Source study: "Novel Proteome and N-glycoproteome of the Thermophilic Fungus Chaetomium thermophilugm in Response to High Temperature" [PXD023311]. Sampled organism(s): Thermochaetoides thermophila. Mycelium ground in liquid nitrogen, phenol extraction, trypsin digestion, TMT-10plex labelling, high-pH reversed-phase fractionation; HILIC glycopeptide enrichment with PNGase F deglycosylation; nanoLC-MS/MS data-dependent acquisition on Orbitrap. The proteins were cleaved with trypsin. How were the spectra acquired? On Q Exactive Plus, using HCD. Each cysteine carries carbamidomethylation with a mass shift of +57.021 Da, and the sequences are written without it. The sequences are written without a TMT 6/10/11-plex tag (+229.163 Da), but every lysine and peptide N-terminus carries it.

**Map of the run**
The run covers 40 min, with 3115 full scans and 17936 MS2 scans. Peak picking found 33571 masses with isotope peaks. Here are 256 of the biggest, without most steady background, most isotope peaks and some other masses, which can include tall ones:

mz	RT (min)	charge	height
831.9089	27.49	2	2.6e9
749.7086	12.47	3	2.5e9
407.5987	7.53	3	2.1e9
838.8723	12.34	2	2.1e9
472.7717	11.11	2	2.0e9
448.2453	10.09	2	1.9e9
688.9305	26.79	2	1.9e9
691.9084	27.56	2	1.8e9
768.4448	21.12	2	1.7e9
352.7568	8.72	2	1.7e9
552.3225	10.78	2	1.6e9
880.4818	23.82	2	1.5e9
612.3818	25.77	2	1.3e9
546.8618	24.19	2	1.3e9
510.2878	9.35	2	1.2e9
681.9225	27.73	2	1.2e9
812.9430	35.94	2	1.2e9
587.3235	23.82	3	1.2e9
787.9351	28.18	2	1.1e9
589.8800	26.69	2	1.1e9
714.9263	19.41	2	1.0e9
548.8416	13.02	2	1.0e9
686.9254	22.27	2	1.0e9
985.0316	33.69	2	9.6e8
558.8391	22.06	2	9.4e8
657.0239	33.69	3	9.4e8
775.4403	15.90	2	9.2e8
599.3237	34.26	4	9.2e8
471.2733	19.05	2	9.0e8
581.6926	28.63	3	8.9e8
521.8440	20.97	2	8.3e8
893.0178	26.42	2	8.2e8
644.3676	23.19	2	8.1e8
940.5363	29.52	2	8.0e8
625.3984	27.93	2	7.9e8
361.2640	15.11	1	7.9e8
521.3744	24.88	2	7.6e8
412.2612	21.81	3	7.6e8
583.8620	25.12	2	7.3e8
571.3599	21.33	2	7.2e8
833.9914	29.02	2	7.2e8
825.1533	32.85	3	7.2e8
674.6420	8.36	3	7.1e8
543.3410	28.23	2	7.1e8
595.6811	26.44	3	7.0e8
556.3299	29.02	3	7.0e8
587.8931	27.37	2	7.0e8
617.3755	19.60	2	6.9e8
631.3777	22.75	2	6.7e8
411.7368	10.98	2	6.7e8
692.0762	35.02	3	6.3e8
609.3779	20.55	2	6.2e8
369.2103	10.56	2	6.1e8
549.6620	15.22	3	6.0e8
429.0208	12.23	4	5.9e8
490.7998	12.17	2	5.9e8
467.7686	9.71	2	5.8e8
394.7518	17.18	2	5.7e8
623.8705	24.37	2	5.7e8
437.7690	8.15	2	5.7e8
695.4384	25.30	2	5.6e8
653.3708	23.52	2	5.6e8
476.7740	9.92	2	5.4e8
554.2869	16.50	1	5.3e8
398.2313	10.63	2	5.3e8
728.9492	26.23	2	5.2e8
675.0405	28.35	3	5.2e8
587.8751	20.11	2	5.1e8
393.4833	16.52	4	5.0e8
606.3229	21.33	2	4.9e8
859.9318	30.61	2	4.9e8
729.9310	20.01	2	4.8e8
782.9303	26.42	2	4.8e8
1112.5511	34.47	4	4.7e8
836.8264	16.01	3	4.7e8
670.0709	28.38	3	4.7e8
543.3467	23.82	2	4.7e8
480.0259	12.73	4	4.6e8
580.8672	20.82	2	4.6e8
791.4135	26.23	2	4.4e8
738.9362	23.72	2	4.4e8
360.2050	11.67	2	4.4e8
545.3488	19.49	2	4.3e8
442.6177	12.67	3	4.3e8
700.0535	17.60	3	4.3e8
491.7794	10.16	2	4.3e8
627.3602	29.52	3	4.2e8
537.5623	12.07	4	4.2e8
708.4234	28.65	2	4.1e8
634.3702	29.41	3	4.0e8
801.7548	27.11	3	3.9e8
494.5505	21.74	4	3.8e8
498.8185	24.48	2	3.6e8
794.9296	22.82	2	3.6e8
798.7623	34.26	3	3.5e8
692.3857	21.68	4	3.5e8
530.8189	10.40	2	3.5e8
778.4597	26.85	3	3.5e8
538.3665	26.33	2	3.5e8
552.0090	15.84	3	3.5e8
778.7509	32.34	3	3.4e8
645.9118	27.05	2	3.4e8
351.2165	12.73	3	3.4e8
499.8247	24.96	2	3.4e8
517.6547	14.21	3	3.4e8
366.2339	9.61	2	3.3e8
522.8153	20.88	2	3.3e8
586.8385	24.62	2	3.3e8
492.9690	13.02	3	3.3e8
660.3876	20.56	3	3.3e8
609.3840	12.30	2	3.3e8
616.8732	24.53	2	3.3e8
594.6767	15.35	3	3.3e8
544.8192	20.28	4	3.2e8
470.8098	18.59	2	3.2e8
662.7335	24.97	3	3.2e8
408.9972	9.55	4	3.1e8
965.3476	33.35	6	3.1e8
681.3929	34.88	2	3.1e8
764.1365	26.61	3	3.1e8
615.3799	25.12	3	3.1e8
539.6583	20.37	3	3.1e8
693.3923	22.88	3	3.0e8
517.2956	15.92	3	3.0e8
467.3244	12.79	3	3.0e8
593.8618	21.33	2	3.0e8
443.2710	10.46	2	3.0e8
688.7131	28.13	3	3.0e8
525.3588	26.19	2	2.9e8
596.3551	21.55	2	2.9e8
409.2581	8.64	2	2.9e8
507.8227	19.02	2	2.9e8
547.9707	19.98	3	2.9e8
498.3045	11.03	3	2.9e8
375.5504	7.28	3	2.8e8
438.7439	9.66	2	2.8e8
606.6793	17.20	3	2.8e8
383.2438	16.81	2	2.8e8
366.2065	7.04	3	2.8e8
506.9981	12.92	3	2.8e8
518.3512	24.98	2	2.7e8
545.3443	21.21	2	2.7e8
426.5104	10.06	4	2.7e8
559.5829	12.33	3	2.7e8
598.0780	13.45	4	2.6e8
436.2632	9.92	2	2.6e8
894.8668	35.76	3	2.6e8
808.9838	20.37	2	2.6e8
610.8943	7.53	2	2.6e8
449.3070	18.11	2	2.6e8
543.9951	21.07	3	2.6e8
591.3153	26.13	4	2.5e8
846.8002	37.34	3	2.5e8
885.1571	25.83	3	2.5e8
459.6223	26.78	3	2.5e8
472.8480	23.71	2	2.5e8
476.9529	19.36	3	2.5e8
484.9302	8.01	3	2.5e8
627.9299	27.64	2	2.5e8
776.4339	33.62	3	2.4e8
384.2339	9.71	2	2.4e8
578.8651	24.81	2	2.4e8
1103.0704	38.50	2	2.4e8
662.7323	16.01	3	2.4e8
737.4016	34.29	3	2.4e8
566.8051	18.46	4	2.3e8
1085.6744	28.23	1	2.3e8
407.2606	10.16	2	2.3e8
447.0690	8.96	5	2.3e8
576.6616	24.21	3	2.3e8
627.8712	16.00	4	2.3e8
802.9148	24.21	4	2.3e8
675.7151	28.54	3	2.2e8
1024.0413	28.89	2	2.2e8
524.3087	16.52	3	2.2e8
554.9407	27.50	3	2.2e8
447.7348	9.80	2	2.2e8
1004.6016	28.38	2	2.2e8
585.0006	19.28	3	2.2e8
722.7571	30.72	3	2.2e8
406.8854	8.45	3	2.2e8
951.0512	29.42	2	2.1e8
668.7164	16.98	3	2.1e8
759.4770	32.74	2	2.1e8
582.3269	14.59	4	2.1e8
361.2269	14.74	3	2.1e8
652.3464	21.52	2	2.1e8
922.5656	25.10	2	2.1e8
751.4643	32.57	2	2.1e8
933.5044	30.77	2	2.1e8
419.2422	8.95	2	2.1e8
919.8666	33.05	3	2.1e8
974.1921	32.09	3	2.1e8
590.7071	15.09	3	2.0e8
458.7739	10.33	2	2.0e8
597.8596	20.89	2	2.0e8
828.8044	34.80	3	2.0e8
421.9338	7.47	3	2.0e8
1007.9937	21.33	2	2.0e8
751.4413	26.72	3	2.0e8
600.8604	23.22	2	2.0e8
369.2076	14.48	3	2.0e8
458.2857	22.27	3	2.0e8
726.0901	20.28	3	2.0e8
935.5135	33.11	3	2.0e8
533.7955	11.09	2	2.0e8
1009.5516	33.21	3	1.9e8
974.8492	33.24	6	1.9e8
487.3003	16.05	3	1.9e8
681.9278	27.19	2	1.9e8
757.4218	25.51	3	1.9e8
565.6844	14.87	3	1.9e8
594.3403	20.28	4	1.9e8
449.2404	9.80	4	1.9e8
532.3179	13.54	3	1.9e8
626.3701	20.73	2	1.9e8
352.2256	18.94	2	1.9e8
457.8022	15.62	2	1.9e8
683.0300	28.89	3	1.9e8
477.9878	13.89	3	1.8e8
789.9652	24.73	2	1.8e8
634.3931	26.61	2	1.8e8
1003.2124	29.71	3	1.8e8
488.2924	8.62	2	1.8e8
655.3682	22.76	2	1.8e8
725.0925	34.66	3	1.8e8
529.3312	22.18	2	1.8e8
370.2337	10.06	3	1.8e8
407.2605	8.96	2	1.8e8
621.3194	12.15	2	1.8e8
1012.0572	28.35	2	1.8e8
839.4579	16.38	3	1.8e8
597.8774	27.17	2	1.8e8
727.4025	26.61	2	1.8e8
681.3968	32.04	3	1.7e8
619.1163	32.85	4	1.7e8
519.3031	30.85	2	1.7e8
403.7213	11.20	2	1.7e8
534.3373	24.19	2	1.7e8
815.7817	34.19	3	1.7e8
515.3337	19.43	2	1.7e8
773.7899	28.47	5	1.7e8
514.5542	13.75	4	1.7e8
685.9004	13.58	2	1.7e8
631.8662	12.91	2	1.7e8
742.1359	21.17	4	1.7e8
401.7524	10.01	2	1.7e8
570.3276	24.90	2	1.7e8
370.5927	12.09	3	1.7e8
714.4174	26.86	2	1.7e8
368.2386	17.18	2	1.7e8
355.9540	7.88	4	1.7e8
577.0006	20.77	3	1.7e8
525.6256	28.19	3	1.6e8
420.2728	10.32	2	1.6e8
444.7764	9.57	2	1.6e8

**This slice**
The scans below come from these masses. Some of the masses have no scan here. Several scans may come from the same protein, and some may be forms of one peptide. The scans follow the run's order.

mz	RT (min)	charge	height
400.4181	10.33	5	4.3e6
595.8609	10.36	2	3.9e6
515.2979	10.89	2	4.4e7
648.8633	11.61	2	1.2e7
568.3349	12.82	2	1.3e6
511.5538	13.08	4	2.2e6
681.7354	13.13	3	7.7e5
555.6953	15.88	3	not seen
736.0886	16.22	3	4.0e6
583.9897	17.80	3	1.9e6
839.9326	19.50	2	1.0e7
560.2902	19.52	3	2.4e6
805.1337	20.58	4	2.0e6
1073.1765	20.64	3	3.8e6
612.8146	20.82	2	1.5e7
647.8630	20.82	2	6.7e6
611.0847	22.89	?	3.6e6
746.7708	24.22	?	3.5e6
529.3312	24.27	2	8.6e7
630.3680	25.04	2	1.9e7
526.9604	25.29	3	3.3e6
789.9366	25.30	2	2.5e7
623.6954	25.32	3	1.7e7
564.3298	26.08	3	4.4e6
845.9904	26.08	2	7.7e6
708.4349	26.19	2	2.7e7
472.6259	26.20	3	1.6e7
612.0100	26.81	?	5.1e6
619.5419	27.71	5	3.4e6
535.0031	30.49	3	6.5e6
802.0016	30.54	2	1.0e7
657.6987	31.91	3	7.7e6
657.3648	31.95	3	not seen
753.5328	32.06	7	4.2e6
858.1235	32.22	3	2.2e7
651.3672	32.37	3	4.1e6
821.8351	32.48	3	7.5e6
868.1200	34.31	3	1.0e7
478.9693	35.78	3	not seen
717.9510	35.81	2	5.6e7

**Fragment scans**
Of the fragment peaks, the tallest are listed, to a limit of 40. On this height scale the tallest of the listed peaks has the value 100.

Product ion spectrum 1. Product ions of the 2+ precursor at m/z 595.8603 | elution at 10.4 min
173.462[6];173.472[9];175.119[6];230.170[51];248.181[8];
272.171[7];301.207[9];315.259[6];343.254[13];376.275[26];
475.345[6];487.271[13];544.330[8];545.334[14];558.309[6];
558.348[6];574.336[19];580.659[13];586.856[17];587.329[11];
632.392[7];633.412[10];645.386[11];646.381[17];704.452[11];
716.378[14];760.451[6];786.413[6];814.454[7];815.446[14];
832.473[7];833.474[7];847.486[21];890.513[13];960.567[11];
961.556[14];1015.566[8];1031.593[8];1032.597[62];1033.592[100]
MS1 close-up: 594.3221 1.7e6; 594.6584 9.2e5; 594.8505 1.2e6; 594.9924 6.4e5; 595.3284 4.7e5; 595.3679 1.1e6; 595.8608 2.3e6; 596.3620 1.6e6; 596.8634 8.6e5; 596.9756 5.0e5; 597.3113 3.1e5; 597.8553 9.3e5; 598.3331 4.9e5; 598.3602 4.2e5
Marked peaks: 230.170 (cleaved tag), 376.275 (y1), 586.856 (precursor-H2O(2+)), 815.446 (b7), 716.378 (b6), 890.513 (y7), 487.271 (b3), 704.452 (y5), 633.412 (y4), 301.207 (b1), 475.345 (y2), 558.309 (b4)
Candidate peptides:
#1 AGEASAVK: firm

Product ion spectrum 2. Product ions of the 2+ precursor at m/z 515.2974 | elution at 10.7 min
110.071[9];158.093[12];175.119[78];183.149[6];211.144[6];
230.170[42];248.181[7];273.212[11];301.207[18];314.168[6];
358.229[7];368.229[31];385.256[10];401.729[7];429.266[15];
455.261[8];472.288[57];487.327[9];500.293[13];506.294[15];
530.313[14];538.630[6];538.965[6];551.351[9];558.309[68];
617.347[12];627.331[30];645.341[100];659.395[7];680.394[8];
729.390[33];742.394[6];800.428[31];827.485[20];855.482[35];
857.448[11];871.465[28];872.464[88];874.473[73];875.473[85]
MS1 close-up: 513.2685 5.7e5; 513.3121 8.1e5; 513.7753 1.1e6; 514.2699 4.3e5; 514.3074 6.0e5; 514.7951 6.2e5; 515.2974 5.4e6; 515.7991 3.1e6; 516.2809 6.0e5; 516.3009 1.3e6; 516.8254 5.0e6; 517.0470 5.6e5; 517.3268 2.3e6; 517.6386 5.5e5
Marked peaks: 645.341 (b5), 175.119 (y1), 558.309 (b4), 472.288 (y4), 230.170 (cleaved tag), 855.482 (b7), 729.390 (y7), 368.229 (y3-NH3), 627.331 (b5-H2O), 827.485 (a7), 301.207 (b1), 506.294 (precursor-H2O(2+)), 429.266 (b3), 530.313 (a4), 617.347 (a5), 158.093 (y1-NH3), 273.212 (a1), 385.256 (y3), 455.261 (y4-NH3), 358.229 (b2), 211.144 (int(PL)), 742.394 (b6), 183.149 (int(PL-CO))
Candidate peptides:
#1 AGAESPLR: firm

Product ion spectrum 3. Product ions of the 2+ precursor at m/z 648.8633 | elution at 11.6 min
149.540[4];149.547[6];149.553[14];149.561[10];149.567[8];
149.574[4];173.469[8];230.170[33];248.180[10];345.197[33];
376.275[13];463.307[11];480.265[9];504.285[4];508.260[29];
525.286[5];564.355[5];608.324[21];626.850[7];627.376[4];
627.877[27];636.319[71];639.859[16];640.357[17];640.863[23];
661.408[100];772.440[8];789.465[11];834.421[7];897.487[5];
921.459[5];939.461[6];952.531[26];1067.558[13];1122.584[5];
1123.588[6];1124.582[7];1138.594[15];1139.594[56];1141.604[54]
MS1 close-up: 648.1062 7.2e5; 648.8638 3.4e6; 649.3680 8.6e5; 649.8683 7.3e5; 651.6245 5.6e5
Marked peaks: 661.408 (y4), 636.319 (b3), 230.170 (cleaved tag), 345.197 (b1), 508.260 (b2), 952.531 (y6), 640.863 (precursor-H2O(2+) 2nd isotope), 608.324 (a3), 640.357 (precursor-H2O(2+) isotope), 639.859 (precursor-H2O(2+)), 376.275 (y1), 463.307 (y2), 789.465 (y5), 480.265 (a2), 772.440 (y5-NH3), 834.421 (b5), 921.459 (b6), 564.355 (y3)
Candidate peptides:
#1 DYQPTSK: firm

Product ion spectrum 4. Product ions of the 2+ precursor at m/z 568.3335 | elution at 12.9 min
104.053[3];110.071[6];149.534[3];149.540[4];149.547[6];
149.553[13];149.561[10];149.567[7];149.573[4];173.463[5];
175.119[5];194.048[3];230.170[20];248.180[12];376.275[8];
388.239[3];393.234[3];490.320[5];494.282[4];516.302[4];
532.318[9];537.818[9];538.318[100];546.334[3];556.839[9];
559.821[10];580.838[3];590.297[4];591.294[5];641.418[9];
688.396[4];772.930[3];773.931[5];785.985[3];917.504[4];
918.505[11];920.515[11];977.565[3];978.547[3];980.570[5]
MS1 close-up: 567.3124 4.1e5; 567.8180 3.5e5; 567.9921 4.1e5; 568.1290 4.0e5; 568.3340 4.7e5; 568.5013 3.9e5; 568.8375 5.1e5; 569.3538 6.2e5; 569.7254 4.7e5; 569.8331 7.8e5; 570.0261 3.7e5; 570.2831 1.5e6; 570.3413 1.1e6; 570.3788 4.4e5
Marked peaks: nothing assigned
Candidate peptides: no confident match

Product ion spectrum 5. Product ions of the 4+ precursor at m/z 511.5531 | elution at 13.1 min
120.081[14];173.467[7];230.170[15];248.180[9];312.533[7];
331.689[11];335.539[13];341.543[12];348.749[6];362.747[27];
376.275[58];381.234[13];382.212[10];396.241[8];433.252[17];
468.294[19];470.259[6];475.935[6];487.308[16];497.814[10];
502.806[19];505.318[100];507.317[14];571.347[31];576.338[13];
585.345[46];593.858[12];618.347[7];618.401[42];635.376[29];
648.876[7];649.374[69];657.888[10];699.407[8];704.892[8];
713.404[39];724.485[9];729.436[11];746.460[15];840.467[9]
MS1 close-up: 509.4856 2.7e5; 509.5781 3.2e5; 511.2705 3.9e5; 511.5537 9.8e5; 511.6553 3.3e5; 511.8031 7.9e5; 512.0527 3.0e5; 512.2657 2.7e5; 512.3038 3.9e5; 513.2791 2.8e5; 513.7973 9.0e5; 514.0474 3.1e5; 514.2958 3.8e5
Marked peaks: 505.318 (y2), 649.374 (b7(2+)), 376.275 (y1), 585.345 (b6(2+)), 618.401 (y3), 713.404 (b8(2+)), 362.747 (b2(2+)), 502.806 (b5-H2O(2+)), 468.294 (b4(2+)), 433.252 (b7(3+)), 487.308 (y2-H2O), 746.460 (y4), 230.170 (cleaved tag), 120.081 (immonium F), 576.338 (b6-H2O(2+)), 341.543 (b5(3+)), 729.436 (y4-NH3), 724.485 (b2), 704.892 (b8-NH3(2+)), 312.533 (b4(3+)), 475.935 (b8(3+))
Candidate peptides:
#1 KHPNSFQQLEK: firm

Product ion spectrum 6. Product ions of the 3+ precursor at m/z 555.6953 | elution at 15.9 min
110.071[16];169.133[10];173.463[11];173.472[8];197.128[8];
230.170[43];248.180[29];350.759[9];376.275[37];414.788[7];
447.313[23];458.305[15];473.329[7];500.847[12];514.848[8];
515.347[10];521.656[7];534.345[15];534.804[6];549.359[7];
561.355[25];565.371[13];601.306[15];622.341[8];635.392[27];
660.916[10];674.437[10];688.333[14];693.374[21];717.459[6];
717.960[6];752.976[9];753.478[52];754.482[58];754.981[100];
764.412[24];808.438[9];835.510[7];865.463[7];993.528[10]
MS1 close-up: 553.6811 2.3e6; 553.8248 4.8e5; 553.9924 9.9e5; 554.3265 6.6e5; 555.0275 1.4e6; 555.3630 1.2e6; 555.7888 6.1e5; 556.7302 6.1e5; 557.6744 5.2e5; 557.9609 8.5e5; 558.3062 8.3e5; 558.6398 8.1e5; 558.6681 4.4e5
Marked peaks: 230.170 (cleaved tag), 376.275 (y1), 635.392 (y4), 447.313 (y2), 458.305 (b4(2+)), 534.345 (y3), 565.371 (b6(2+)), 660.916 (y8(2+)), 515.347 (b5(2+) isotope), 350.759 (b2(2+)), 514.848 (b5(2+)), 549.359 (precursor-NH3(3+)), 835.510 (y6), 414.788 (b3(2+))
Candidate peptides:
#1 LKQSITSAK at M+2: firm

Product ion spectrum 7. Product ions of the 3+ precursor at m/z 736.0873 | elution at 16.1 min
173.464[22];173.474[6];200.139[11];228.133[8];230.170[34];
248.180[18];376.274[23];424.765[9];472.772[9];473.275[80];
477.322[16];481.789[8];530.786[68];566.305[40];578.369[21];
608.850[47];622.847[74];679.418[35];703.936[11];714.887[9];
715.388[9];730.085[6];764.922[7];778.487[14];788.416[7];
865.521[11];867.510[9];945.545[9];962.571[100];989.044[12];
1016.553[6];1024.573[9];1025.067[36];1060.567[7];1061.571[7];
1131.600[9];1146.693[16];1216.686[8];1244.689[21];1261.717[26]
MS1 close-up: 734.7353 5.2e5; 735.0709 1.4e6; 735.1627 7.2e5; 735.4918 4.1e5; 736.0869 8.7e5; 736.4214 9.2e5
Marked peaks: 962.571 (y7), 473.275 (b5(2+)), 622.847 (b8(2+)), 530.786 (b6(2+)), 566.305 (b7(2+)), 679.418 (y4), 230.170 (cleaved tag), 1261.717 (y10), 376.274 (y1), 1244.689 (b8), 578.369 (y3), 477.322 (y2), 1146.693 (y9), 778.487 (y5), 865.521 (y6), 715.388 (b10(2+) isotope), 867.510 (y12(2+)), 714.887 (b10(2+)), 945.545 (b5), 1131.600 (b7), 481.789 (y7(2+)), 1216.686 (a8), 1061.571 (b6 isotope), 1060.567 (b6), 730.085 (precursor-H2O(3+))
Candidate peptides:
#1 GADKN[Deamidated]DAIPSVTTTK: firm

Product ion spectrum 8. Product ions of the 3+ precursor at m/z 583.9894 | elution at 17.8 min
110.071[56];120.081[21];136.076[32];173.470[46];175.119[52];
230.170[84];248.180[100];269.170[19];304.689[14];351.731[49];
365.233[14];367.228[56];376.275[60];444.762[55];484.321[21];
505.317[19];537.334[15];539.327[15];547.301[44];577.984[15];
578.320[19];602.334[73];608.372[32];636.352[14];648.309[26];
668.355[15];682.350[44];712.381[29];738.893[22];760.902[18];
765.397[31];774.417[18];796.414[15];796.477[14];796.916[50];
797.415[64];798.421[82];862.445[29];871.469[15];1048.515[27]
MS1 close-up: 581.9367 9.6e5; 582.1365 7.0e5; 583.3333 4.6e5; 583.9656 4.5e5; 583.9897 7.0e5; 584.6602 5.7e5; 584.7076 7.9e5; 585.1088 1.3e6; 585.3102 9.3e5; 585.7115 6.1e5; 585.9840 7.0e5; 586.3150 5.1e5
Marked peaks: 230.170 (cleaved tag), 602.334 (b7(2+)), 444.762 (b4(2+)), 175.119 (y1), 351.731 (b2(2+)), 547.301 (y4), 682.350 (b8(2+)), 862.445 (y7), 1048.515 (y9), 738.893 (b9(2+)), 578.320 (precursor-NH3(3+)), 577.984 (precursor-H2O(3+))
Candidate peptides:
#1 KDADSLDCIVR: firm

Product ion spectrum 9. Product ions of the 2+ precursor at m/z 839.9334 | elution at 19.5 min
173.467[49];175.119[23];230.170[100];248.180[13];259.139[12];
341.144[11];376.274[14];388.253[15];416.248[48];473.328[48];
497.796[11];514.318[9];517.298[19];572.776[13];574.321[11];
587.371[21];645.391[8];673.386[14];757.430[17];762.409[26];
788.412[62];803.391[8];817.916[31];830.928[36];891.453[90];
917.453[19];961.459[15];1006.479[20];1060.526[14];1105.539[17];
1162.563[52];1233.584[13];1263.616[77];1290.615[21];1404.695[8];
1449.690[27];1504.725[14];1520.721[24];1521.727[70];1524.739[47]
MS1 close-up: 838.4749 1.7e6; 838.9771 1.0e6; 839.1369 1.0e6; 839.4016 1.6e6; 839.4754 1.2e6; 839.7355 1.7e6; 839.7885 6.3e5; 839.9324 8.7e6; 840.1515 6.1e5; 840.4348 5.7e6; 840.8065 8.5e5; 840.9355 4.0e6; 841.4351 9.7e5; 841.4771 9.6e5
Marked peaks: 230.170 (cleaved tag), 891.453 (y9), 1263.616 (y13), 788.412 (b5), 1162.563 (b9), 416.248 (b1), 830.928 (precursor-H2O(2+)), 762.409 (y8), 175.119 (y1), 1290.615 (b11), 1006.479 (y10), 517.298 (b2), 917.453 (b6), 1105.539 (b8), 388.253 (a1), 673.386 (b4), 572.776 (y12-H2O(2+)), 1233.584 (b10), 259.139 (y2-NH3), 574.321 (b3), 645.391 (a4)
Candidate peptides:
#1 WTGVDESTGAGITR: firm

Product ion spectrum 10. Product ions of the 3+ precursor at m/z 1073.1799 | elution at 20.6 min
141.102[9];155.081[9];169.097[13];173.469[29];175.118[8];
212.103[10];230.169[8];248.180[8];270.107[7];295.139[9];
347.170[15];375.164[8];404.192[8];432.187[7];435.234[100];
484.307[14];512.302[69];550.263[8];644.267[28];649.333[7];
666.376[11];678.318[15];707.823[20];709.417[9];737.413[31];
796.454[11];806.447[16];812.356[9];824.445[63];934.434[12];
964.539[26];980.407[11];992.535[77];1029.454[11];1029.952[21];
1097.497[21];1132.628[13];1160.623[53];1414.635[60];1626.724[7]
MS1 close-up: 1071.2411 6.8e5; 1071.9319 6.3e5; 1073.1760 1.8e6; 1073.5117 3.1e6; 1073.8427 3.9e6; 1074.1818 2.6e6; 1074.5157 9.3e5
Marked peaks: 435.234 (y3), 992.535 (b10), 512.302 (b4), 824.445 (b8), 1414.635 (y12), 1160.623 (b12), 737.413 (b7), 964.539 (a10), 1097.497 (y9), 1029.952 (y19(2+) isotope), 707.823 (y12(2+)), 678.318 (y6), 484.307 (a4), 1132.628 (a12), 169.097 (int(AP)), 934.434 (y8), 796.454 (a8), 1029.454 (y19(2+)), 666.376 (b6), 212.103 (int(PGG)), 155.081 (int(PG)), 709.417 (a7), 141.102 (int(AP-CO)), 175.118 (y1), 375.164 (int(PGGY)), 230.169 (cleaved tag), 550.263 (y4), 432.187 (int(PGGYG)), 1626.724 (y14), 270.107 (int(GPD))
Candidate peptides:
#1 GPGAPGASPAPAPGGYGPDPGYYQQGADPYR: good

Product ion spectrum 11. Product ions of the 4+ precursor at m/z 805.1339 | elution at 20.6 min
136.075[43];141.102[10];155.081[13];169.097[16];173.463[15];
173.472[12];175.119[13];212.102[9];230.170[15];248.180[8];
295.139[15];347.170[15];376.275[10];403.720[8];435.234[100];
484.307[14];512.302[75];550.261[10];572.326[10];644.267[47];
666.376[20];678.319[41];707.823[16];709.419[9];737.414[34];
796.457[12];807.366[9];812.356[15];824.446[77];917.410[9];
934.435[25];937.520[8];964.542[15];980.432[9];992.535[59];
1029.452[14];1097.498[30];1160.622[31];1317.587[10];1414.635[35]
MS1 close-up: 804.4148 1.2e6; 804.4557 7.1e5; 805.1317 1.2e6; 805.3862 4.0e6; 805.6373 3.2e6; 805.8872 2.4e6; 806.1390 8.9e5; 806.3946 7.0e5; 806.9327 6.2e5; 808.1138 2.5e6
The same neutral mass as scan 10, at another charge and at about the same time. Recurring here: that scan's y3, y4, y6, y8, y9, y12, y12(2+) and y19(2+).
Marked peaks: 435.234 (y3), 824.446 (b8), 512.302 (b4), 992.535 (b10), 136.075 (immonium Y), 678.319 (y6), 1414.635 (y12), 737.414 (b7), 1160.622 (b12), 1097.498 (y9), 934.435 (y8), 666.376 (b6), 169.097 (int(AP)), 707.823 (y12(2+)), 230.170 (cleaved tag), 964.542 (a10), 1029.452 (y19(2+)), 484.307 (a4), 155.081 (int(PG)), 175.119 (y1), 550.261 (y4), 141.102 (int(AP-CO)), 1317.587 (y11), 709.419 (a7), 917.410 (y8-NH3), 212.102 (int(PGG))
Candidate peptides:
#1 GPGAPGASPAPAPGGYGPDPGYYQQGADPYR: good

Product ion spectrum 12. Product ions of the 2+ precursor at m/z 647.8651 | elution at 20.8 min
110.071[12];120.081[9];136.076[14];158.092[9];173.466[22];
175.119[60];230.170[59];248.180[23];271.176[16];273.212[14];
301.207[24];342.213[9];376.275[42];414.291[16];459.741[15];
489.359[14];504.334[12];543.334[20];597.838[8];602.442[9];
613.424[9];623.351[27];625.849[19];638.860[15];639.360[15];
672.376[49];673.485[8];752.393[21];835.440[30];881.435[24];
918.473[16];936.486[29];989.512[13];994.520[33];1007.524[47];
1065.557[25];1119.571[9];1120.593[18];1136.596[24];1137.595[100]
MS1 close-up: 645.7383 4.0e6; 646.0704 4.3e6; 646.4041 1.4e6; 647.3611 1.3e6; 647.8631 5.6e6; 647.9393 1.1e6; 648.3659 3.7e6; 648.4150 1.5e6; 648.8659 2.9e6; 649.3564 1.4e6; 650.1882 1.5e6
Marked peaks: 175.119 (y1), 230.170 (cleaved tag), 672.376 (b4), 1007.524 (b7), 994.520 (y8), 835.440 (b5), 936.486 (b6), 623.351 (y5), 301.207 (b1), 881.435 (y7), 752.393 (y6), 543.334 (b3), 414.291 (b2), 918.473 (b6-H2O), 271.176 (y2-NH3), 639.360 (precursor-H2O(2+) isotope), 638.860 (precursor-H2O(2+)), 136.076 (immonium Y), 273.212 (a1), 989.512 (b7-H2O), 158.092 (y1-NH3), 342.213 (y3-NH3)
Candidate peptides:
#1 ALEEYTAIR: firm

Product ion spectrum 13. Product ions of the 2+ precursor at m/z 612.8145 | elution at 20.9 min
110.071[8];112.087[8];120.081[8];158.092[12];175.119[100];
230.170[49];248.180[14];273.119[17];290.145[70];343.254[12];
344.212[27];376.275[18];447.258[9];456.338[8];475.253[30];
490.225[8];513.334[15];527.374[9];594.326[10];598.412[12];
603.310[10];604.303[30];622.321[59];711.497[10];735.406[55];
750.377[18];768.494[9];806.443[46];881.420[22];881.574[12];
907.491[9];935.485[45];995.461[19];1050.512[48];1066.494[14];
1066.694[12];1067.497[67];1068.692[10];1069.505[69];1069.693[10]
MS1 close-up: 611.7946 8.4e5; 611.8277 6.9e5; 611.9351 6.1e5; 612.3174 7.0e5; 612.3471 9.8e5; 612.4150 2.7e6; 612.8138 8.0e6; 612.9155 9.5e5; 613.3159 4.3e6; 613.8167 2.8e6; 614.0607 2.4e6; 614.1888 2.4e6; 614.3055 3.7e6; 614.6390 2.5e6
Marked peaks: 175.119 (y1), 290.145 (y2), 622.321 (b3), 735.406 (b4), 230.170 (cleaved tag), 1050.512 (b7), 806.443 (b5), 935.485 (b6), 475.253 (b2), 604.303 (precursor-NH3(2+)), 344.212 (b1), 881.420 (y7), 750.377 (y6), 273.119 (y2-NH3), 158.092 (y1-NH3), 603.310 (y5), 594.326 (a3), 447.258 (a2), 907.491 (a6), 120.081 (immonium F), 112.087 (immonium R-NH3), 490.225 (y4)
Candidate peptides:
#1 NMFLAEDR: firm

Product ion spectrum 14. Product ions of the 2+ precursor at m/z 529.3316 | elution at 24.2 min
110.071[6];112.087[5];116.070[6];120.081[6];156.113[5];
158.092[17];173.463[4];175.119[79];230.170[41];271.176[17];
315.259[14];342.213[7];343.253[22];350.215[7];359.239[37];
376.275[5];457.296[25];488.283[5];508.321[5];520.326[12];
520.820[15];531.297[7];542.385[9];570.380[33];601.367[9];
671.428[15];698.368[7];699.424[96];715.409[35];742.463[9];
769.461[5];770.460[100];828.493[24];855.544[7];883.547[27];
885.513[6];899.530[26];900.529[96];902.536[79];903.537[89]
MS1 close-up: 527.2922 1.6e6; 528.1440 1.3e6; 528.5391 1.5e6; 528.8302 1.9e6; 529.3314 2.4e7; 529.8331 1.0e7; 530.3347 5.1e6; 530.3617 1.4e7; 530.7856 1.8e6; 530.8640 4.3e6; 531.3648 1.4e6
Marked peaks: 770.460 (b5), 699.424 (b4), 175.119 (y1), 230.170 (cleaved tag), 359.239 (y3), 715.409 (y6), 570.380 (b3), 883.547 (b6), 457.296 (b2), 343.253 (b1), 271.176 (y2-NH3), 158.092 (y1-NH3), 671.428 (a4), 520.820 (precursor-NH3(2+)), 315.259 (a1), 520.326 (precursor-H2O(2+)), 601.367 (y5), 742.463 (a5), 542.385 (a3), 342.213 (y3-NH3), 855.544 (a6), 112.087 (immonium R-NH3), 488.283 (y4)
Candidate peptides:
#1 LNLEALR: firm

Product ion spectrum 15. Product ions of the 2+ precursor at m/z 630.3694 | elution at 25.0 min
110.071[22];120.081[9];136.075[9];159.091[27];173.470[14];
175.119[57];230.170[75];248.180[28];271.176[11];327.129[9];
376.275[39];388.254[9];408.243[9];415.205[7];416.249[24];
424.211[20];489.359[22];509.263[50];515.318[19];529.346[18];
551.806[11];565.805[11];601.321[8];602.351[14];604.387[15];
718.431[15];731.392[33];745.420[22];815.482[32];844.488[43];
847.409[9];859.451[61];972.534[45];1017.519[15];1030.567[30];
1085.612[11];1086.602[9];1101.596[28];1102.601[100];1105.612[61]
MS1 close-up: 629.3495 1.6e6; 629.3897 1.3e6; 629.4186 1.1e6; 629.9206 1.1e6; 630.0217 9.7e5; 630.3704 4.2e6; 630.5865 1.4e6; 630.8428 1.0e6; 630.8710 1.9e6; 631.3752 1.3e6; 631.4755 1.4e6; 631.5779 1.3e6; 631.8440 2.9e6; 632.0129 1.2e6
Marked peaks: 230.170 (cleaved tag), 859.451 (b5), 175.119 (y1), 972.534 (b6), 844.488 (y7), 731.392 (b4), 159.091 (immonium W), 416.249 (b1), 745.420 (y6), 515.318 (b2), 529.346 (y4), 602.351 (b3), 1085.612 (b7), 271.176 (y2-NH3), 388.254 (a1)
Candidate peptides:
#1 WVSEQLIR: firm

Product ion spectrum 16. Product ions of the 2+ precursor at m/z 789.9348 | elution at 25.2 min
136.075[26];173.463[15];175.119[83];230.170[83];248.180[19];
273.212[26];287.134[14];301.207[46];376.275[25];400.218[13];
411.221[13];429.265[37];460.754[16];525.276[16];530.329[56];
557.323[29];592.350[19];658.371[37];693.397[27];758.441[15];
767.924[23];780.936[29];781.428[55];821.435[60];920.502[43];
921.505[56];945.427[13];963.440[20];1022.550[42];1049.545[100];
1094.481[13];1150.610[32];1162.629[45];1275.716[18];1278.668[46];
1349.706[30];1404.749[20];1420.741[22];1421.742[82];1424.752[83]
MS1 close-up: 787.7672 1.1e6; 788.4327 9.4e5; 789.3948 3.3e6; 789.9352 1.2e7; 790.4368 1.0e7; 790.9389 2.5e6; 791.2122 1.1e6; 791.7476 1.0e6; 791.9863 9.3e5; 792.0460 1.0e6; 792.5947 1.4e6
Marked peaks: 1049.545 (b7), 175.119 (y1), 230.170 (cleaved tag), 821.435 (b5), 530.329 (y4), 921.505 (y7), 781.428 (precursor-NH3(2+)), 1278.668 (y10), 301.207 (b1), 1162.629 (b8), 920.502 (b6), 1022.550 (y8), 429.265 (b2), 658.371 (b4), 1150.610 (y9), 780.936 (precursor-H2O(2+)), 557.323 (b3), 273.212 (a1), 136.075 (immonium Y), 1404.749 (b10), 1275.716 (b9), 758.441 (y6), 287.134 (y2-NH3), 400.218 (y3-NH3)
Candidate peptides:
#1 AQQTYVELLER: firm

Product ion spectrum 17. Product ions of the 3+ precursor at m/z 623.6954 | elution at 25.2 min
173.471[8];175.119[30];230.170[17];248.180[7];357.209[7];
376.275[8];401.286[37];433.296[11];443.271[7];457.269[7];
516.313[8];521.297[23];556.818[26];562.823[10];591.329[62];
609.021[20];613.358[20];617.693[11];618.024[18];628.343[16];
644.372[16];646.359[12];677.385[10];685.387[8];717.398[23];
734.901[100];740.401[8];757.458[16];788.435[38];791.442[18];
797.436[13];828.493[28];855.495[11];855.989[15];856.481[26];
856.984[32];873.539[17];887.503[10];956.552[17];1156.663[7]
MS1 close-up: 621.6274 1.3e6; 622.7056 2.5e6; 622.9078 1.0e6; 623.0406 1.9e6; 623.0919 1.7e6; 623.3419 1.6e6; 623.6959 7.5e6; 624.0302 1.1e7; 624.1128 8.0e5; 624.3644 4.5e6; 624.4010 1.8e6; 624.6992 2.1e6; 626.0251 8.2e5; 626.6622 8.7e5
Marked peaks: 734.901 (b11(2+)), 401.286 (y3), 175.119 (y1), 828.493 (y7), 556.818 (b8(2+)), 521.297 (b7(2+)), 613.358 (b9(2+)), 791.442 (b12(2+)), 618.024 (precursor-NH3(3+)), 230.170 (cleaved tag), 956.552 (y8), 757.458 (y6), 644.372 (y5), 797.436 (b5-NH3), 617.693 (precursor-H2O(3+)), 677.385 (b10(2+)), 516.313 (y4), 357.209 (b4(2+)), 457.269 (b6(2+)), 1156.663 (y10)
Candidate peptides:
#1 TRPETVQALQDLIR: firm

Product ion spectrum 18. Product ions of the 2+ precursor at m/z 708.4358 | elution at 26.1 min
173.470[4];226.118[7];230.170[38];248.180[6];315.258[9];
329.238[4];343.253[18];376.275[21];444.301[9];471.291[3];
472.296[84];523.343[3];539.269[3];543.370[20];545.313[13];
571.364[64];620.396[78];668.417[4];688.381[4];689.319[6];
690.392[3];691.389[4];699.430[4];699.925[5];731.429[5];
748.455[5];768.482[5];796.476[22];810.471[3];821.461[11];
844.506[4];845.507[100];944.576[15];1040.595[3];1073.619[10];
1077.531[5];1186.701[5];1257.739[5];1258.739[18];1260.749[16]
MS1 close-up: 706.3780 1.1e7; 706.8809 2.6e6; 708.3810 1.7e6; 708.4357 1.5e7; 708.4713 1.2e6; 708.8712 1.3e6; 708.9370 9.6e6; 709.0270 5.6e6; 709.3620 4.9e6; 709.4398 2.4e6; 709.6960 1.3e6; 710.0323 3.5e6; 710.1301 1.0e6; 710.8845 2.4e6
Marked peaks: 845.507 (y5), 472.296 (b2), 620.396 (y3), 571.364 (b3), 230.170 (cleaved tag), 796.476 (b5), 376.275 (y1), 543.370 (a3), 343.253 (b1), 944.576 (y6), 1073.619 (y7), 315.258 (a1), 444.301 (a2), 226.118 (int(PQ)), 768.482 (a5), 699.925 (precursor-NH3(2+)), 748.455 (y4), 731.429 (y4-NH3), 668.417 (b4), 699.430 (precursor-H2O(2+)), 1040.595 (b7), 523.343 (y2)
Candidate peptides:
#1 LEVPQPFK: firm

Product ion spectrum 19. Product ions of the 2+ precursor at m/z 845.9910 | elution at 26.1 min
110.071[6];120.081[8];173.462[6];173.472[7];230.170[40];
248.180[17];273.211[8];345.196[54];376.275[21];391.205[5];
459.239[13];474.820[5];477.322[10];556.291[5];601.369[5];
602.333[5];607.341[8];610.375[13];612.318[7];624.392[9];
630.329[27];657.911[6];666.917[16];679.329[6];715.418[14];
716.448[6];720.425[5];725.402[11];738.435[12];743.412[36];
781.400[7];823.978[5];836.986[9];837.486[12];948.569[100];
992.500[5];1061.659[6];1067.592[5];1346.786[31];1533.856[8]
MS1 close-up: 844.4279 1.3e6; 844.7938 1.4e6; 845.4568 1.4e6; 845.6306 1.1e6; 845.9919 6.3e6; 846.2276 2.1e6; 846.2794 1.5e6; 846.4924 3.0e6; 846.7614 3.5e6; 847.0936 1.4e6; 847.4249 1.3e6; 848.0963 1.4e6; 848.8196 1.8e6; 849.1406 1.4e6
Marked peaks: 948.569 (y6), 345.196 (b1), 230.170 (cleaved tag), 743.412 (b5), 1346.786 (y10), 630.329 (b4), 376.275 (y1), 715.418 (a5), 738.435 (y4), 837.486 (precursor-NH3(2+)), 725.402 (b5-H2O), 477.322 (y2), 624.392 (y3), 836.986 (precursor-H2O(2+)), 120.081 (immonium F), 612.318 (b4-H2O), 1061.659 (y7), 720.425 (y4-H2O), 1067.592 (b8), 602.333 (a4)
Candidate peptides:
#1 DPSTIPLNFTK: firm

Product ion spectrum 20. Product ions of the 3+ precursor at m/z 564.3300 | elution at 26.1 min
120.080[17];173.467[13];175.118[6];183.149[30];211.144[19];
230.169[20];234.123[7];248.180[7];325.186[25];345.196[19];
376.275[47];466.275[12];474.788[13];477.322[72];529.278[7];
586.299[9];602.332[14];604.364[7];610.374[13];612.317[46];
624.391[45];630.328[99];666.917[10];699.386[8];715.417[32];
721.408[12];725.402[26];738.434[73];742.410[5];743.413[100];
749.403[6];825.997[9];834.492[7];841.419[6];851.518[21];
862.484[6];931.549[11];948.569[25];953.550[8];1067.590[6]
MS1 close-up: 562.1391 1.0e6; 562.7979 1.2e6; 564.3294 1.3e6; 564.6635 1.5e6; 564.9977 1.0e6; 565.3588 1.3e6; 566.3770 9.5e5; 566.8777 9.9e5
The same neutral mass as scan 19, at another charge and at about the same time. Shared peaks include that scan's b4, b5, b8, y1, y2, y3, y4 and y6.
Marked peaks: 743.413 (b5), 630.328 (b4), 738.434 (y4), 477.322 (y2), 376.275 (y1), 612.317 (b4-H2O), 624.391 (y3), 715.417 (a5), 183.149 (int(IP-CO)), 725.402 (b5-H2O), 325.186 (int(PLN)), 948.569 (y6), 851.518 (y5), 230.169 (cleaved tag), 211.144 (int(IP)), 345.196 (b1), 120.080 (immonium F), 602.332 (a4), 474.788 (y6(2+)), 721.408 (y4-NH3), 466.275 (y6-NH3(2+)), 931.549 (y6-NH3), 953.550 (b7), 834.492 (y5-NH3), 529.278 (b3), 1067.590 (b8)
Candidate peptides:
#1 DPSTIPLNFTK: firm

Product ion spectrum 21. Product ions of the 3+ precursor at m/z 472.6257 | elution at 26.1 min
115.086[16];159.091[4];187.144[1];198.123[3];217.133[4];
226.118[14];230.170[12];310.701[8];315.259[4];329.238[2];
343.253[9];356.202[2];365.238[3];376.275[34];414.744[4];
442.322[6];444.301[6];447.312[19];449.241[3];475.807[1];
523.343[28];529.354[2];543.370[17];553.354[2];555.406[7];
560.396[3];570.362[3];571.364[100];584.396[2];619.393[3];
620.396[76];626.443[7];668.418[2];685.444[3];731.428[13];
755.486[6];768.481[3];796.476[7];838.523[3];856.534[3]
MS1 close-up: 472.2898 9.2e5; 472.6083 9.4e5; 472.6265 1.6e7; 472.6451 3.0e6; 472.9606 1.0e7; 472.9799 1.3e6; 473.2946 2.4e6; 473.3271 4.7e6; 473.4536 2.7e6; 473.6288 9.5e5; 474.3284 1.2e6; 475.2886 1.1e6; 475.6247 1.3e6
The same neutral mass as scan 18, at another charge and at about the same time. The peaks in common include that scan's b1, b3, b4, b5, y1, y2 and y3.
Marked peaks: 571.364 (b3), 620.396 (y3), 376.275 (y1), 523.343 (y2), 543.370 (a3), 226.118 (int(PQ)), 731.428 (y4-NH3), 230.170 (cleaved tag), 343.253 (b1), 310.701 (y3(2+)), 796.476 (b5), 444.301 (a2), 414.744 (y5-NH3(2+)), 315.259 (a1), 768.481 (a5), 198.123 (int(PQ-CO)), 668.418 (b4), 553.354 (b3-H2O)
Candidate peptides:
#1 LEVPQPFK: good

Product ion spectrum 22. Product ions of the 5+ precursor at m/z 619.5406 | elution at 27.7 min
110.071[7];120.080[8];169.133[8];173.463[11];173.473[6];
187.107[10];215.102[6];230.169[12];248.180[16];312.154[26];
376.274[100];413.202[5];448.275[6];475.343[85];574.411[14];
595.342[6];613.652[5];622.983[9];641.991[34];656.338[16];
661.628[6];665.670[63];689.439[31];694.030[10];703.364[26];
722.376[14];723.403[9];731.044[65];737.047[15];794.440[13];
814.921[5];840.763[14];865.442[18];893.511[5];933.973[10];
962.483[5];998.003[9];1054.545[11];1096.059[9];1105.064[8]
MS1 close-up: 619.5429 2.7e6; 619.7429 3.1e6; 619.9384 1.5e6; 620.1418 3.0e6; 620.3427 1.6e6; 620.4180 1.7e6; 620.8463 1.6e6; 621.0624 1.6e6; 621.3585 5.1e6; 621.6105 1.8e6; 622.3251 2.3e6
Marked peaks: 376.274 (y1), 475.343 (y2), 574.411 (y3), 794.440 (b5), 230.169 (cleaved tag), 110.071 (immonium H)
Candidate peptides:
#1 DQLAHVRAERDILAESDSPWVVK at M+1: tentative

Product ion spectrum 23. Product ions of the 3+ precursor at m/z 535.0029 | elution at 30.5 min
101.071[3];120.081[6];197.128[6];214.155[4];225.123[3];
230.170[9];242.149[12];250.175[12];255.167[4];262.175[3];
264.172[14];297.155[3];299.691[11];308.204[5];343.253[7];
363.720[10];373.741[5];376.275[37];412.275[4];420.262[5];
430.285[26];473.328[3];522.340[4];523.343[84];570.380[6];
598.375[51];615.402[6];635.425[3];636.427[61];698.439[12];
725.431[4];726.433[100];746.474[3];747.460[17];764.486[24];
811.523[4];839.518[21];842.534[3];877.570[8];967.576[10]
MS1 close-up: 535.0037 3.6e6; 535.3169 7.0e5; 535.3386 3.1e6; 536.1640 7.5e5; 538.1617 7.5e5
Marked peaks: 726.433 (b5), 523.343 (y2), 636.427 (y3), 598.375 (b4), 376.275 (y1), 430.285 (b2), 764.486 (y4), 839.518 (b6), 747.460 (y4-NH3), 698.439 (a5), 242.149 (int(QL)), 967.576 (b7), 230.170 (cleaved tag), 877.570 (y5), 343.253 (b1), 570.380 (a4), 120.081 (immonium F), 412.275 (b2-H2O), 811.523 (a6), 214.155 (int(QL-CO)), 101.071 (immonium Q), 262.175 (y2(2+)), 297.155 (int(PAQ)), 746.474 (y4-H2O)
Candidate peptides:
#1 LSPAQLQLFK: firm

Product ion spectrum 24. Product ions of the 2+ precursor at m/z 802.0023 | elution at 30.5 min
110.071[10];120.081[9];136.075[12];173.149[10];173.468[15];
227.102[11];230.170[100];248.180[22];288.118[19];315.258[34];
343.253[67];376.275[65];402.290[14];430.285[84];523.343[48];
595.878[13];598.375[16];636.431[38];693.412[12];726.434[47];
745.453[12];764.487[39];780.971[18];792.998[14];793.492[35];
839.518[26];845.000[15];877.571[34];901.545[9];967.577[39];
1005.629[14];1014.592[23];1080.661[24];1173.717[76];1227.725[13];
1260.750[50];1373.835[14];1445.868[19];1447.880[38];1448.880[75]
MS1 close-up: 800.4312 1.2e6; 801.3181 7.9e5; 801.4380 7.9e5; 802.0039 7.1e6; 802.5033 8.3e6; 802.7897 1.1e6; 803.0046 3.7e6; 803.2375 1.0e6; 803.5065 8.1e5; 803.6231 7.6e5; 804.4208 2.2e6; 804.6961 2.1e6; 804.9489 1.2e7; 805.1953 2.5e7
The same neutral mass as scan 23, in a different charge state and at about the same time. Shared peaks include that scan's b5, b6, b7, y1, y2, y3, y4 and y5.
Marked peaks: 230.170 (cleaved tag), 430.285 (b2), 1173.717 (y8), 343.253 (b1), 376.275 (y1), 1260.750 (y9), 523.343 (y2), 726.434 (b5), 967.577 (b7), 764.487 (y4), 636.431 (y3), 793.492 (precursor-NH3(2+)), 315.258 (a1), 877.571 (y5), 839.518 (b6), 1080.661 (b8), 598.375 (b4), 792.998 (precursor-H2O(2+)), 1005.629 (y6), 402.290 (a2), 1227.725 (b9), 120.081 (immonium F)
Candidate peptides:
#1 LSPAQLQLFK: firm

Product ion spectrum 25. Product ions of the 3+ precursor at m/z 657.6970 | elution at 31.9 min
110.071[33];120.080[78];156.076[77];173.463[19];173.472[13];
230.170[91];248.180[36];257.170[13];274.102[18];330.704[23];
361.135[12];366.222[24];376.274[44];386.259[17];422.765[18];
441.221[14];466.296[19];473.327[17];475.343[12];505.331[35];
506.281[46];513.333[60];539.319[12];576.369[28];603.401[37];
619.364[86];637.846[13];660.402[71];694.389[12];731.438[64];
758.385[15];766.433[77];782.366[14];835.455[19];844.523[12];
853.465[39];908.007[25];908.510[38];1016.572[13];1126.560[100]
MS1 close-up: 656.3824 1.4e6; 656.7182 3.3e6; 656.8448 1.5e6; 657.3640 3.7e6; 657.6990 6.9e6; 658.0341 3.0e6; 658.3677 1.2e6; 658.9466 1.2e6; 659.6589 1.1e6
Marked peaks: 1126.560 (b8), 230.170 (cleaved tag), 619.364 (b3), 120.080 (immonium F), 766.433 (b4), 156.076 (y1), 660.402 (y3), 731.438 (y4), 513.333 (y2), 506.281 (b2), 853.465 (b5), 908.510 (b12(2+) isotope), 505.331 (int(FK)), 110.071 (immonium H), 576.369 (int(AFK)), 908.007 (b12(2+)), 366.222 (y4(2+)), 330.704 (y3(2+)), 835.455 (b5-H2O), 422.765 (y5(2+)), 274.102 (int(TGD)), 1016.572 (y7), 257.170 (y2(2+)), 361.135 (int(STGD)), 844.523 (y5)
Candidate peptides:
#1 FELFSTGDLAFKH at M+1: firm

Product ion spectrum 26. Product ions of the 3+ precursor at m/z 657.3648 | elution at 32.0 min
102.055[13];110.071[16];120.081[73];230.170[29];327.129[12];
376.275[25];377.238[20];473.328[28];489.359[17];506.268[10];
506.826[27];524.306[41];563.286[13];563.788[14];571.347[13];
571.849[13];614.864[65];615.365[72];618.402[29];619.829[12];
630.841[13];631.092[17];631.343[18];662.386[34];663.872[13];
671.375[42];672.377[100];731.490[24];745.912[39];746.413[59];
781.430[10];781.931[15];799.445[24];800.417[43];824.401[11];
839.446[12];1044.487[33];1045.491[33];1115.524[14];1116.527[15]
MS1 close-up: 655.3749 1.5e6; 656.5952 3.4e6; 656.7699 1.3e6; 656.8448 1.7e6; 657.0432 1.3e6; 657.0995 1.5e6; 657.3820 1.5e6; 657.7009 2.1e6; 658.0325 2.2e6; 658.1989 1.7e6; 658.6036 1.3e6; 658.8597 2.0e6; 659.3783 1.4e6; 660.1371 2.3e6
Marked peaks: 120.081 (immonium F), 230.170 (cleaved tag), 377.238 (b1), 110.071 (immonium H), 102.055 (immonium E)
Candidate peptides:
#1 FELFSTGDLAFKH: speculative

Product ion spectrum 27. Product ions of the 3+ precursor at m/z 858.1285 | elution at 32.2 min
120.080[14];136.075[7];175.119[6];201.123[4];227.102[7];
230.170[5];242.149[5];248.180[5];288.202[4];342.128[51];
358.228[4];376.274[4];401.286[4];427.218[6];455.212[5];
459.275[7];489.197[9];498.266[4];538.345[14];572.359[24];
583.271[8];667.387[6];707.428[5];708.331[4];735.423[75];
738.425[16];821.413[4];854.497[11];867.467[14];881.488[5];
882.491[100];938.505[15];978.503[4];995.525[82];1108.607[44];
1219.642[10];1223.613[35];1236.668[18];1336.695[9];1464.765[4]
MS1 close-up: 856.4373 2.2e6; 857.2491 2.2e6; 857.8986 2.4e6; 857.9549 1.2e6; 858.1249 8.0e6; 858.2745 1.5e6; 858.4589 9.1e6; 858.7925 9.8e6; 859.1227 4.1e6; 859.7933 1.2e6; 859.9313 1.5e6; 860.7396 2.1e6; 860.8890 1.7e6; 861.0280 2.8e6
Marked peaks: 882.491 (b5), 995.525 (y9), 735.423 (b4), 342.128 (int(PED)), 1223.613 (b8), 572.359 (b3), 1236.668 (y11), 738.425 (y6), 938.505 (y8), 120.080 (immonium F), 867.467 (y7), 538.345 (y4), 854.497 (a5), 1219.642 (y11-NH3), 489.197 (int(FPED)), 1336.695 (b9), 583.271 (int(PEDIQ)), 459.275 (b2), 227.102 (int(PE)), 136.075 (immonium Y), 667.387 (y5), 175.119 (y1), 707.428 (a4), 455.212 (int(PEDI)), 230.170 (cleaved tag), 242.149 (int(IQ)), 358.228 (b1), 1464.765 (b10), 978.503 (y9-NH3), 401.286 (y3), 288.202 (y2), 498.266 (y9(2+))
Candidate peptides:
#1 QTLYFPEDIQLGAEAEHLIR: good

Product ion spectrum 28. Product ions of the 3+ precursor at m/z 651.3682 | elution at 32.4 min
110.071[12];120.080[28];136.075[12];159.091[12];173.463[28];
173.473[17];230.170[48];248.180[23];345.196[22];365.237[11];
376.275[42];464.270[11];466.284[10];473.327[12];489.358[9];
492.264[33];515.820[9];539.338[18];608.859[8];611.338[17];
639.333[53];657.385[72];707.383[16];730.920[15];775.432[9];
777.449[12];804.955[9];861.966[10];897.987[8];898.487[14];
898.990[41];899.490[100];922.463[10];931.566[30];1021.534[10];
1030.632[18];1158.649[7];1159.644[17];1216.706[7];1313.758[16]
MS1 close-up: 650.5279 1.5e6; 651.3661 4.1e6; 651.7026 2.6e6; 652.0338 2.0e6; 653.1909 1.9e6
Marked peaks: nothing assigned
Candidate peptides: no peptide assigned

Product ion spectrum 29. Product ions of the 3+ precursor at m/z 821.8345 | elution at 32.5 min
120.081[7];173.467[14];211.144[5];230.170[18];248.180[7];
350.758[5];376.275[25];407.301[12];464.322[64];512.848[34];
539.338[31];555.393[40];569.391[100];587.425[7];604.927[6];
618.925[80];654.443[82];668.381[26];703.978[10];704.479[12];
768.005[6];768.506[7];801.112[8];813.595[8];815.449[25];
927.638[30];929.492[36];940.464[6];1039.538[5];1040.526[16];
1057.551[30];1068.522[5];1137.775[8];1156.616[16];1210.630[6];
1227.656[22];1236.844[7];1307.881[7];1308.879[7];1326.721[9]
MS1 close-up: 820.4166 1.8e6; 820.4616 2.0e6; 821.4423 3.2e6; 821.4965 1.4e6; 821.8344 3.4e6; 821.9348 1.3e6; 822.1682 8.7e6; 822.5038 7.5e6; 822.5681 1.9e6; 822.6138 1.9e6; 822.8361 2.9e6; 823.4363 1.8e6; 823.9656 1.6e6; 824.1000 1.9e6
Marked peaks: 569.391 (b6(2+)), 654.443 (b8(2+)), 618.925 (b7(2+)), 464.322 (b4(2+)), 929.492 (y5), 512.848 (b5(2+)), 539.338 (y2), 1057.551 (y6), 927.638 (b4), 668.381 (y3), 815.449 (y4), 376.275 (y1), 1227.656 (y8), 230.170 (cleaved tag), 1040.526 (y6-NH3), 1156.616 (y7), 407.301 (b3(2+)), 704.479 (b9(2+) isotope), 703.978 (b9(2+)), 1326.721 (y9), 1137.775 (b6), 813.595 (b3), 1308.879 (b8 isotope), 1236.844 (b7), 768.506 (b10(2+) isotope), 120.081 (immonium F), 1307.881 (b8), 587.425 (b1), 1210.630 (y8-NH3), 768.005 (b10(2+)), 350.758 (b2(2+)), 1039.538 (y6-H2O), 211.144 (int(PL))
Candidate peptides:
#1 KLLNPLVAVQNFEYK: firm

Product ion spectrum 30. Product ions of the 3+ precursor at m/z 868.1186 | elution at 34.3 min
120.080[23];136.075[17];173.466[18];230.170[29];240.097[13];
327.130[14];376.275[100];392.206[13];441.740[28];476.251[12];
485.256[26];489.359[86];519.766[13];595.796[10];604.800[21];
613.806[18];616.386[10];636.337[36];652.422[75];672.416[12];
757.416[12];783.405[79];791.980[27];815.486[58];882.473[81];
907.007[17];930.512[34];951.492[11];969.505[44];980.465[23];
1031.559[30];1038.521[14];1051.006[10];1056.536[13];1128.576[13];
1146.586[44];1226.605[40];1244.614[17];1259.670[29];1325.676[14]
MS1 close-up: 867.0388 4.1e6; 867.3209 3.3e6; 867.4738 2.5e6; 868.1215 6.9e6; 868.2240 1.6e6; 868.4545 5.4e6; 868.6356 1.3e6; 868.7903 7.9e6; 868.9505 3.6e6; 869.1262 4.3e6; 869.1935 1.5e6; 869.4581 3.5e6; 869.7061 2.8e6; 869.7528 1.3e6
Marked peaks: 376.275 (y1), 489.359 (y2), 882.473 (b5), 783.405 (b4), 652.422 (y3), 815.486 (y4), 969.505 (b6), 1146.586 (y7), 1226.605 (b9-H2O), 636.337 (b3), 930.512 (y5), 1031.559 (y6), 1259.670 (y8), 230.170 (cleaved tag), 120.080 (immonium F), 136.075 (immonium Y), 1244.614 (b9), 1325.676 (b10-H2O), 1038.521 (b7-H2O), 1128.576 (y7-H2O), 1056.536 (b7), 951.492 (b6-H2O)
Candidate peptides:
#1 VFCFVSSTSVLDTDYYIK: firm

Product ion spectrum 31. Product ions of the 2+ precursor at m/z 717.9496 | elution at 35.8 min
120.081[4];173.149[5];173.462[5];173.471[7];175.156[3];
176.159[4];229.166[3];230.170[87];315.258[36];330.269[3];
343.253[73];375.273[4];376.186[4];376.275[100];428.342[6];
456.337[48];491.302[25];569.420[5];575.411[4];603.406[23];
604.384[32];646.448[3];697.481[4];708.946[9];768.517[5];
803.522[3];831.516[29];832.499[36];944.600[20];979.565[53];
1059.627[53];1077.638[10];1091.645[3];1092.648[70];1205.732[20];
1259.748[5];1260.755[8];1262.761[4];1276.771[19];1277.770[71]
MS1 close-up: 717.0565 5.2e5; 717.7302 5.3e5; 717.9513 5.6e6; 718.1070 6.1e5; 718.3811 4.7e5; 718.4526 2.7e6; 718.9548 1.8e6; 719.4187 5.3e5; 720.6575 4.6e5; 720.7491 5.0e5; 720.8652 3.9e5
Marked peaks: 376.275 (y1), 230.170 (cleaved tag), 343.253 (b1), 1092.648 (y7), 1059.627 (b7), 979.565 (y6), 456.337 (b2), 832.499 (y5), 315.258 (a1), 604.384 (y3), 831.516 (b5), 491.302 (y2), 603.406 (b3), 944.600 (b6), 708.946 (precursor-H2O(2+)), 428.342 (a2), 575.411 (a3), 120.081 (immonium F), 376.186 (int(LFD)), 803.522 (a5)
Candidate peptides:
#1 ILFDILDK: firm

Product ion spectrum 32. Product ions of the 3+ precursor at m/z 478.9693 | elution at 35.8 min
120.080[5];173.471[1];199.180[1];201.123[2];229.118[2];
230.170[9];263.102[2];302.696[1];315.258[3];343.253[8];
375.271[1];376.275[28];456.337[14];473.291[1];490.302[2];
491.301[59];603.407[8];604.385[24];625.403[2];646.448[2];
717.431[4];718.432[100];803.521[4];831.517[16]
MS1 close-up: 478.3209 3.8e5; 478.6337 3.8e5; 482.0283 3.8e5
Same neutral mass as scan 31, at another charge and at about the same time. Shared peaks include that scan's b1, b2, b3, b5, y1, y2 and y3.
Marked peaks: 718.432 (b4), 491.301 (y2), 376.275 (y1), 604.385 (y3), 831.517 (b5), 456.337 (b2), 230.170 (cleaved tag), 343.253 (b1), 603.407 (b3), 120.080 (immonium F), 803.521 (a5), 315.258 (a1), 201.123 (int(DI-CO)), 263.102 (int(FD)), 229.118 (int(DI)), 473.291 (precursor-NH3(3+)), 302.696 (y3(2+))
Candidate peptides:
#1 ILFDILDK: firm

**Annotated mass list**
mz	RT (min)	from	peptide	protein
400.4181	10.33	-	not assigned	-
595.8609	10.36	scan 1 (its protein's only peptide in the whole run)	AGEASAVK	Enoyl reductase (ER) domain-containing protein (G0S2N2) (rests on one peptide)
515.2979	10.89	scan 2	AGAESPLR	Putative mitochondrial outer membrane beta-barrel protein (G0S9N6)
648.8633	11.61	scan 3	DYQPTSK	2-oxoglutarate dehydrogenase, mitochondrial (G0RZ09)
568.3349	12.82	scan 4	not assigned	-
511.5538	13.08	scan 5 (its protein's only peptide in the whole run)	KHPNSFQQLEK	Negative regulator of the PHO system (G0S6A2) (rests on one peptide)
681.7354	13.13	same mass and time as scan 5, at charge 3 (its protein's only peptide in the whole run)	KHPNSFQQLEK	Negative regulator of the PHO system (G0S6A2) (rests on one peptide)
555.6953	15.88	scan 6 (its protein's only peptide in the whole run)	LKQSITSAK at M+2	Putative GTPase-activating protein (G0S1T0) (rests on one peptide)
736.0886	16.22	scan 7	GADKN[Deamidated]DAIPSVTTTK	Chitin synthase (G0SDG1)
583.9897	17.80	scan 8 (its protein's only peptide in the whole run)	KDADSLDCIVR	WD repeat-containing protein JIP5 (G0SAW3) (rests on one peptide)
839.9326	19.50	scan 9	WTGVDESTGAGITR	Alpha-aminoadipate reductase (G0SC05)
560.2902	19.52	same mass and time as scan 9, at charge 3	WTGVDESTGAGITR	Alpha-aminoadipate reductase (G0SC05)
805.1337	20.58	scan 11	GPGAPGASPAPAPGGYGPDPGYYQQGADPYR	Chitin synthase (G0SDG1)
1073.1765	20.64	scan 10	GPGAPGASPAPAPGGYGPDPGYYQQGADPYR	Chitin synthase (G0SDG1)
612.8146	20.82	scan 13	NMFLAEDR	Chitin synthase (G0SDG1)
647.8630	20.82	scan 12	ALEEYTAIR	BNA4
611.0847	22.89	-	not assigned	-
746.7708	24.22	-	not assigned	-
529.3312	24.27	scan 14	LNLEALR	Putative mitochondrial outer membrane beta-barrel protein (G0S9N6)
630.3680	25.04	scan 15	WVSEQLIR	Alpha-aminoadipate reductase (G0SC05)
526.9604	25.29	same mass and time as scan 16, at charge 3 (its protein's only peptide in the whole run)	AQQTYVELLER	Uncharacterized protein (G0S8W0) (rests on one peptide)
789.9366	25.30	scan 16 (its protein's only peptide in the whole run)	AQQTYVELLER	Uncharacterized protein (G0S8W0) (rests on one peptide)
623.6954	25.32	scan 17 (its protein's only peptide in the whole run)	TRPETVQALQDLIR	Putative GTPase-activating protein (G0S1T0) (rests on one peptide)
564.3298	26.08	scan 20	DPSTIPLNFTK	BNA4
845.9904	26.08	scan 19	DPSTIPLNFTK	BNA4
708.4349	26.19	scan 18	LEVPQPFK	2-oxoglutarate dehydrogenase, mitochondrial (G0RZ09)
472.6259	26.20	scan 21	LEVPQPFK	2-oxoglutarate dehydrogenase, mitochondrial (G0RZ09)
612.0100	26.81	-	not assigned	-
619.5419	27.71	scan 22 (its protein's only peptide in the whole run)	DQLAHVRAERDILAESDSPWVVK at M+1 (uncertain)	non-specific serine/threonine protein kinase (G0S6N1), if the peptide is right (rests on one peptide)
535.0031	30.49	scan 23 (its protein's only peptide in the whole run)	LSPAQLQLFK	Uncharacterized protein (G0SD82) (rests on one peptide)
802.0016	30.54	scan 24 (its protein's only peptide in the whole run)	LSPAQLQLFK	Uncharacterized protein (G0SD82) (rests on one peptide)
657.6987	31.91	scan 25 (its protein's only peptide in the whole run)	FELFSTGDLAFKH at M+1	nitric oxide dioxygenase (G0SCY1) (rests on one peptide)
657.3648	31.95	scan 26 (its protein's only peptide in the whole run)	FELFSTGDLAFKH (only a guess)	nitric oxide dioxygenase (G0SCY1), if the peptide is right (rests on one peptide)
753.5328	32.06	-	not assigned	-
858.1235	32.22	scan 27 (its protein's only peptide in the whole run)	QTLYFPEDIQLGAEAEHLIR	non-specific serine/threonine protein kinase (G0S6N1) (rests on one peptide)
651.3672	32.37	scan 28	not assigned	-
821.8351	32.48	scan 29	KLLNPLVAVQNFEYK	Chitin synthase (G0SDG1)
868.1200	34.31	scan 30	VFCFVSSTSVLDTDYYIK	Alpha-aminoadipate reductase (G0SC05)
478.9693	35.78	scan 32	ILFDILDK	BNA4
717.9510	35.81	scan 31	ILFDILDK	BNA4

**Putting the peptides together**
- Scans 2 and 14: 2 peptides of Putative mitochondrial outer membrane beta-barrel protein (CTHT_0046540, G0S9N6, Chaetomium thermophilum). These scans cover residues 200-206 and 406-413 of its 510 residues.
- Scans 3, 18 and 21: 2 peptides of 2-oxoglutarate dehydrogenase, mitochondrial (CTHT_0001270, G0RZ09, Chaetomium thermophilum). These scans cover residues 252-259 and 589-595 of its 1042 residues.
- Scans 6 and 17: 2 peptides of Putative GTPase-activating protein (CTHT_0014700, G0S1T0, Chaetomium thermophilum). These scans cover residues 57-65 and 245-258 of its 710 residues.
- Scans 7, 10, 11, 13 and 29: 4 peptides of Chitin synthase (CTHT_0051660, G0SDG1, Chaetomium thermophilum). These scans cover residues 72-102, 401-415, 479-486 and 763-777 of its 904 residues.
- Scans 9, 15 and 30: 3 peptides of Alpha-aminoadipate reductase (CTHT_0055440, G0SC05, Chaetomium thermophilum). These scans cover residues 884-901, 936-943 and 1112-1125 of its 1176 residues.
- Scans 12, 19, 20, 31 and 32: 3 peptides of Kynurenine 3-monooxygenase (BNA4, G0S2M8, Chaetomium thermophilum). These scans cover residues 41-51, 352-359 and 381-389 of its 512 residues.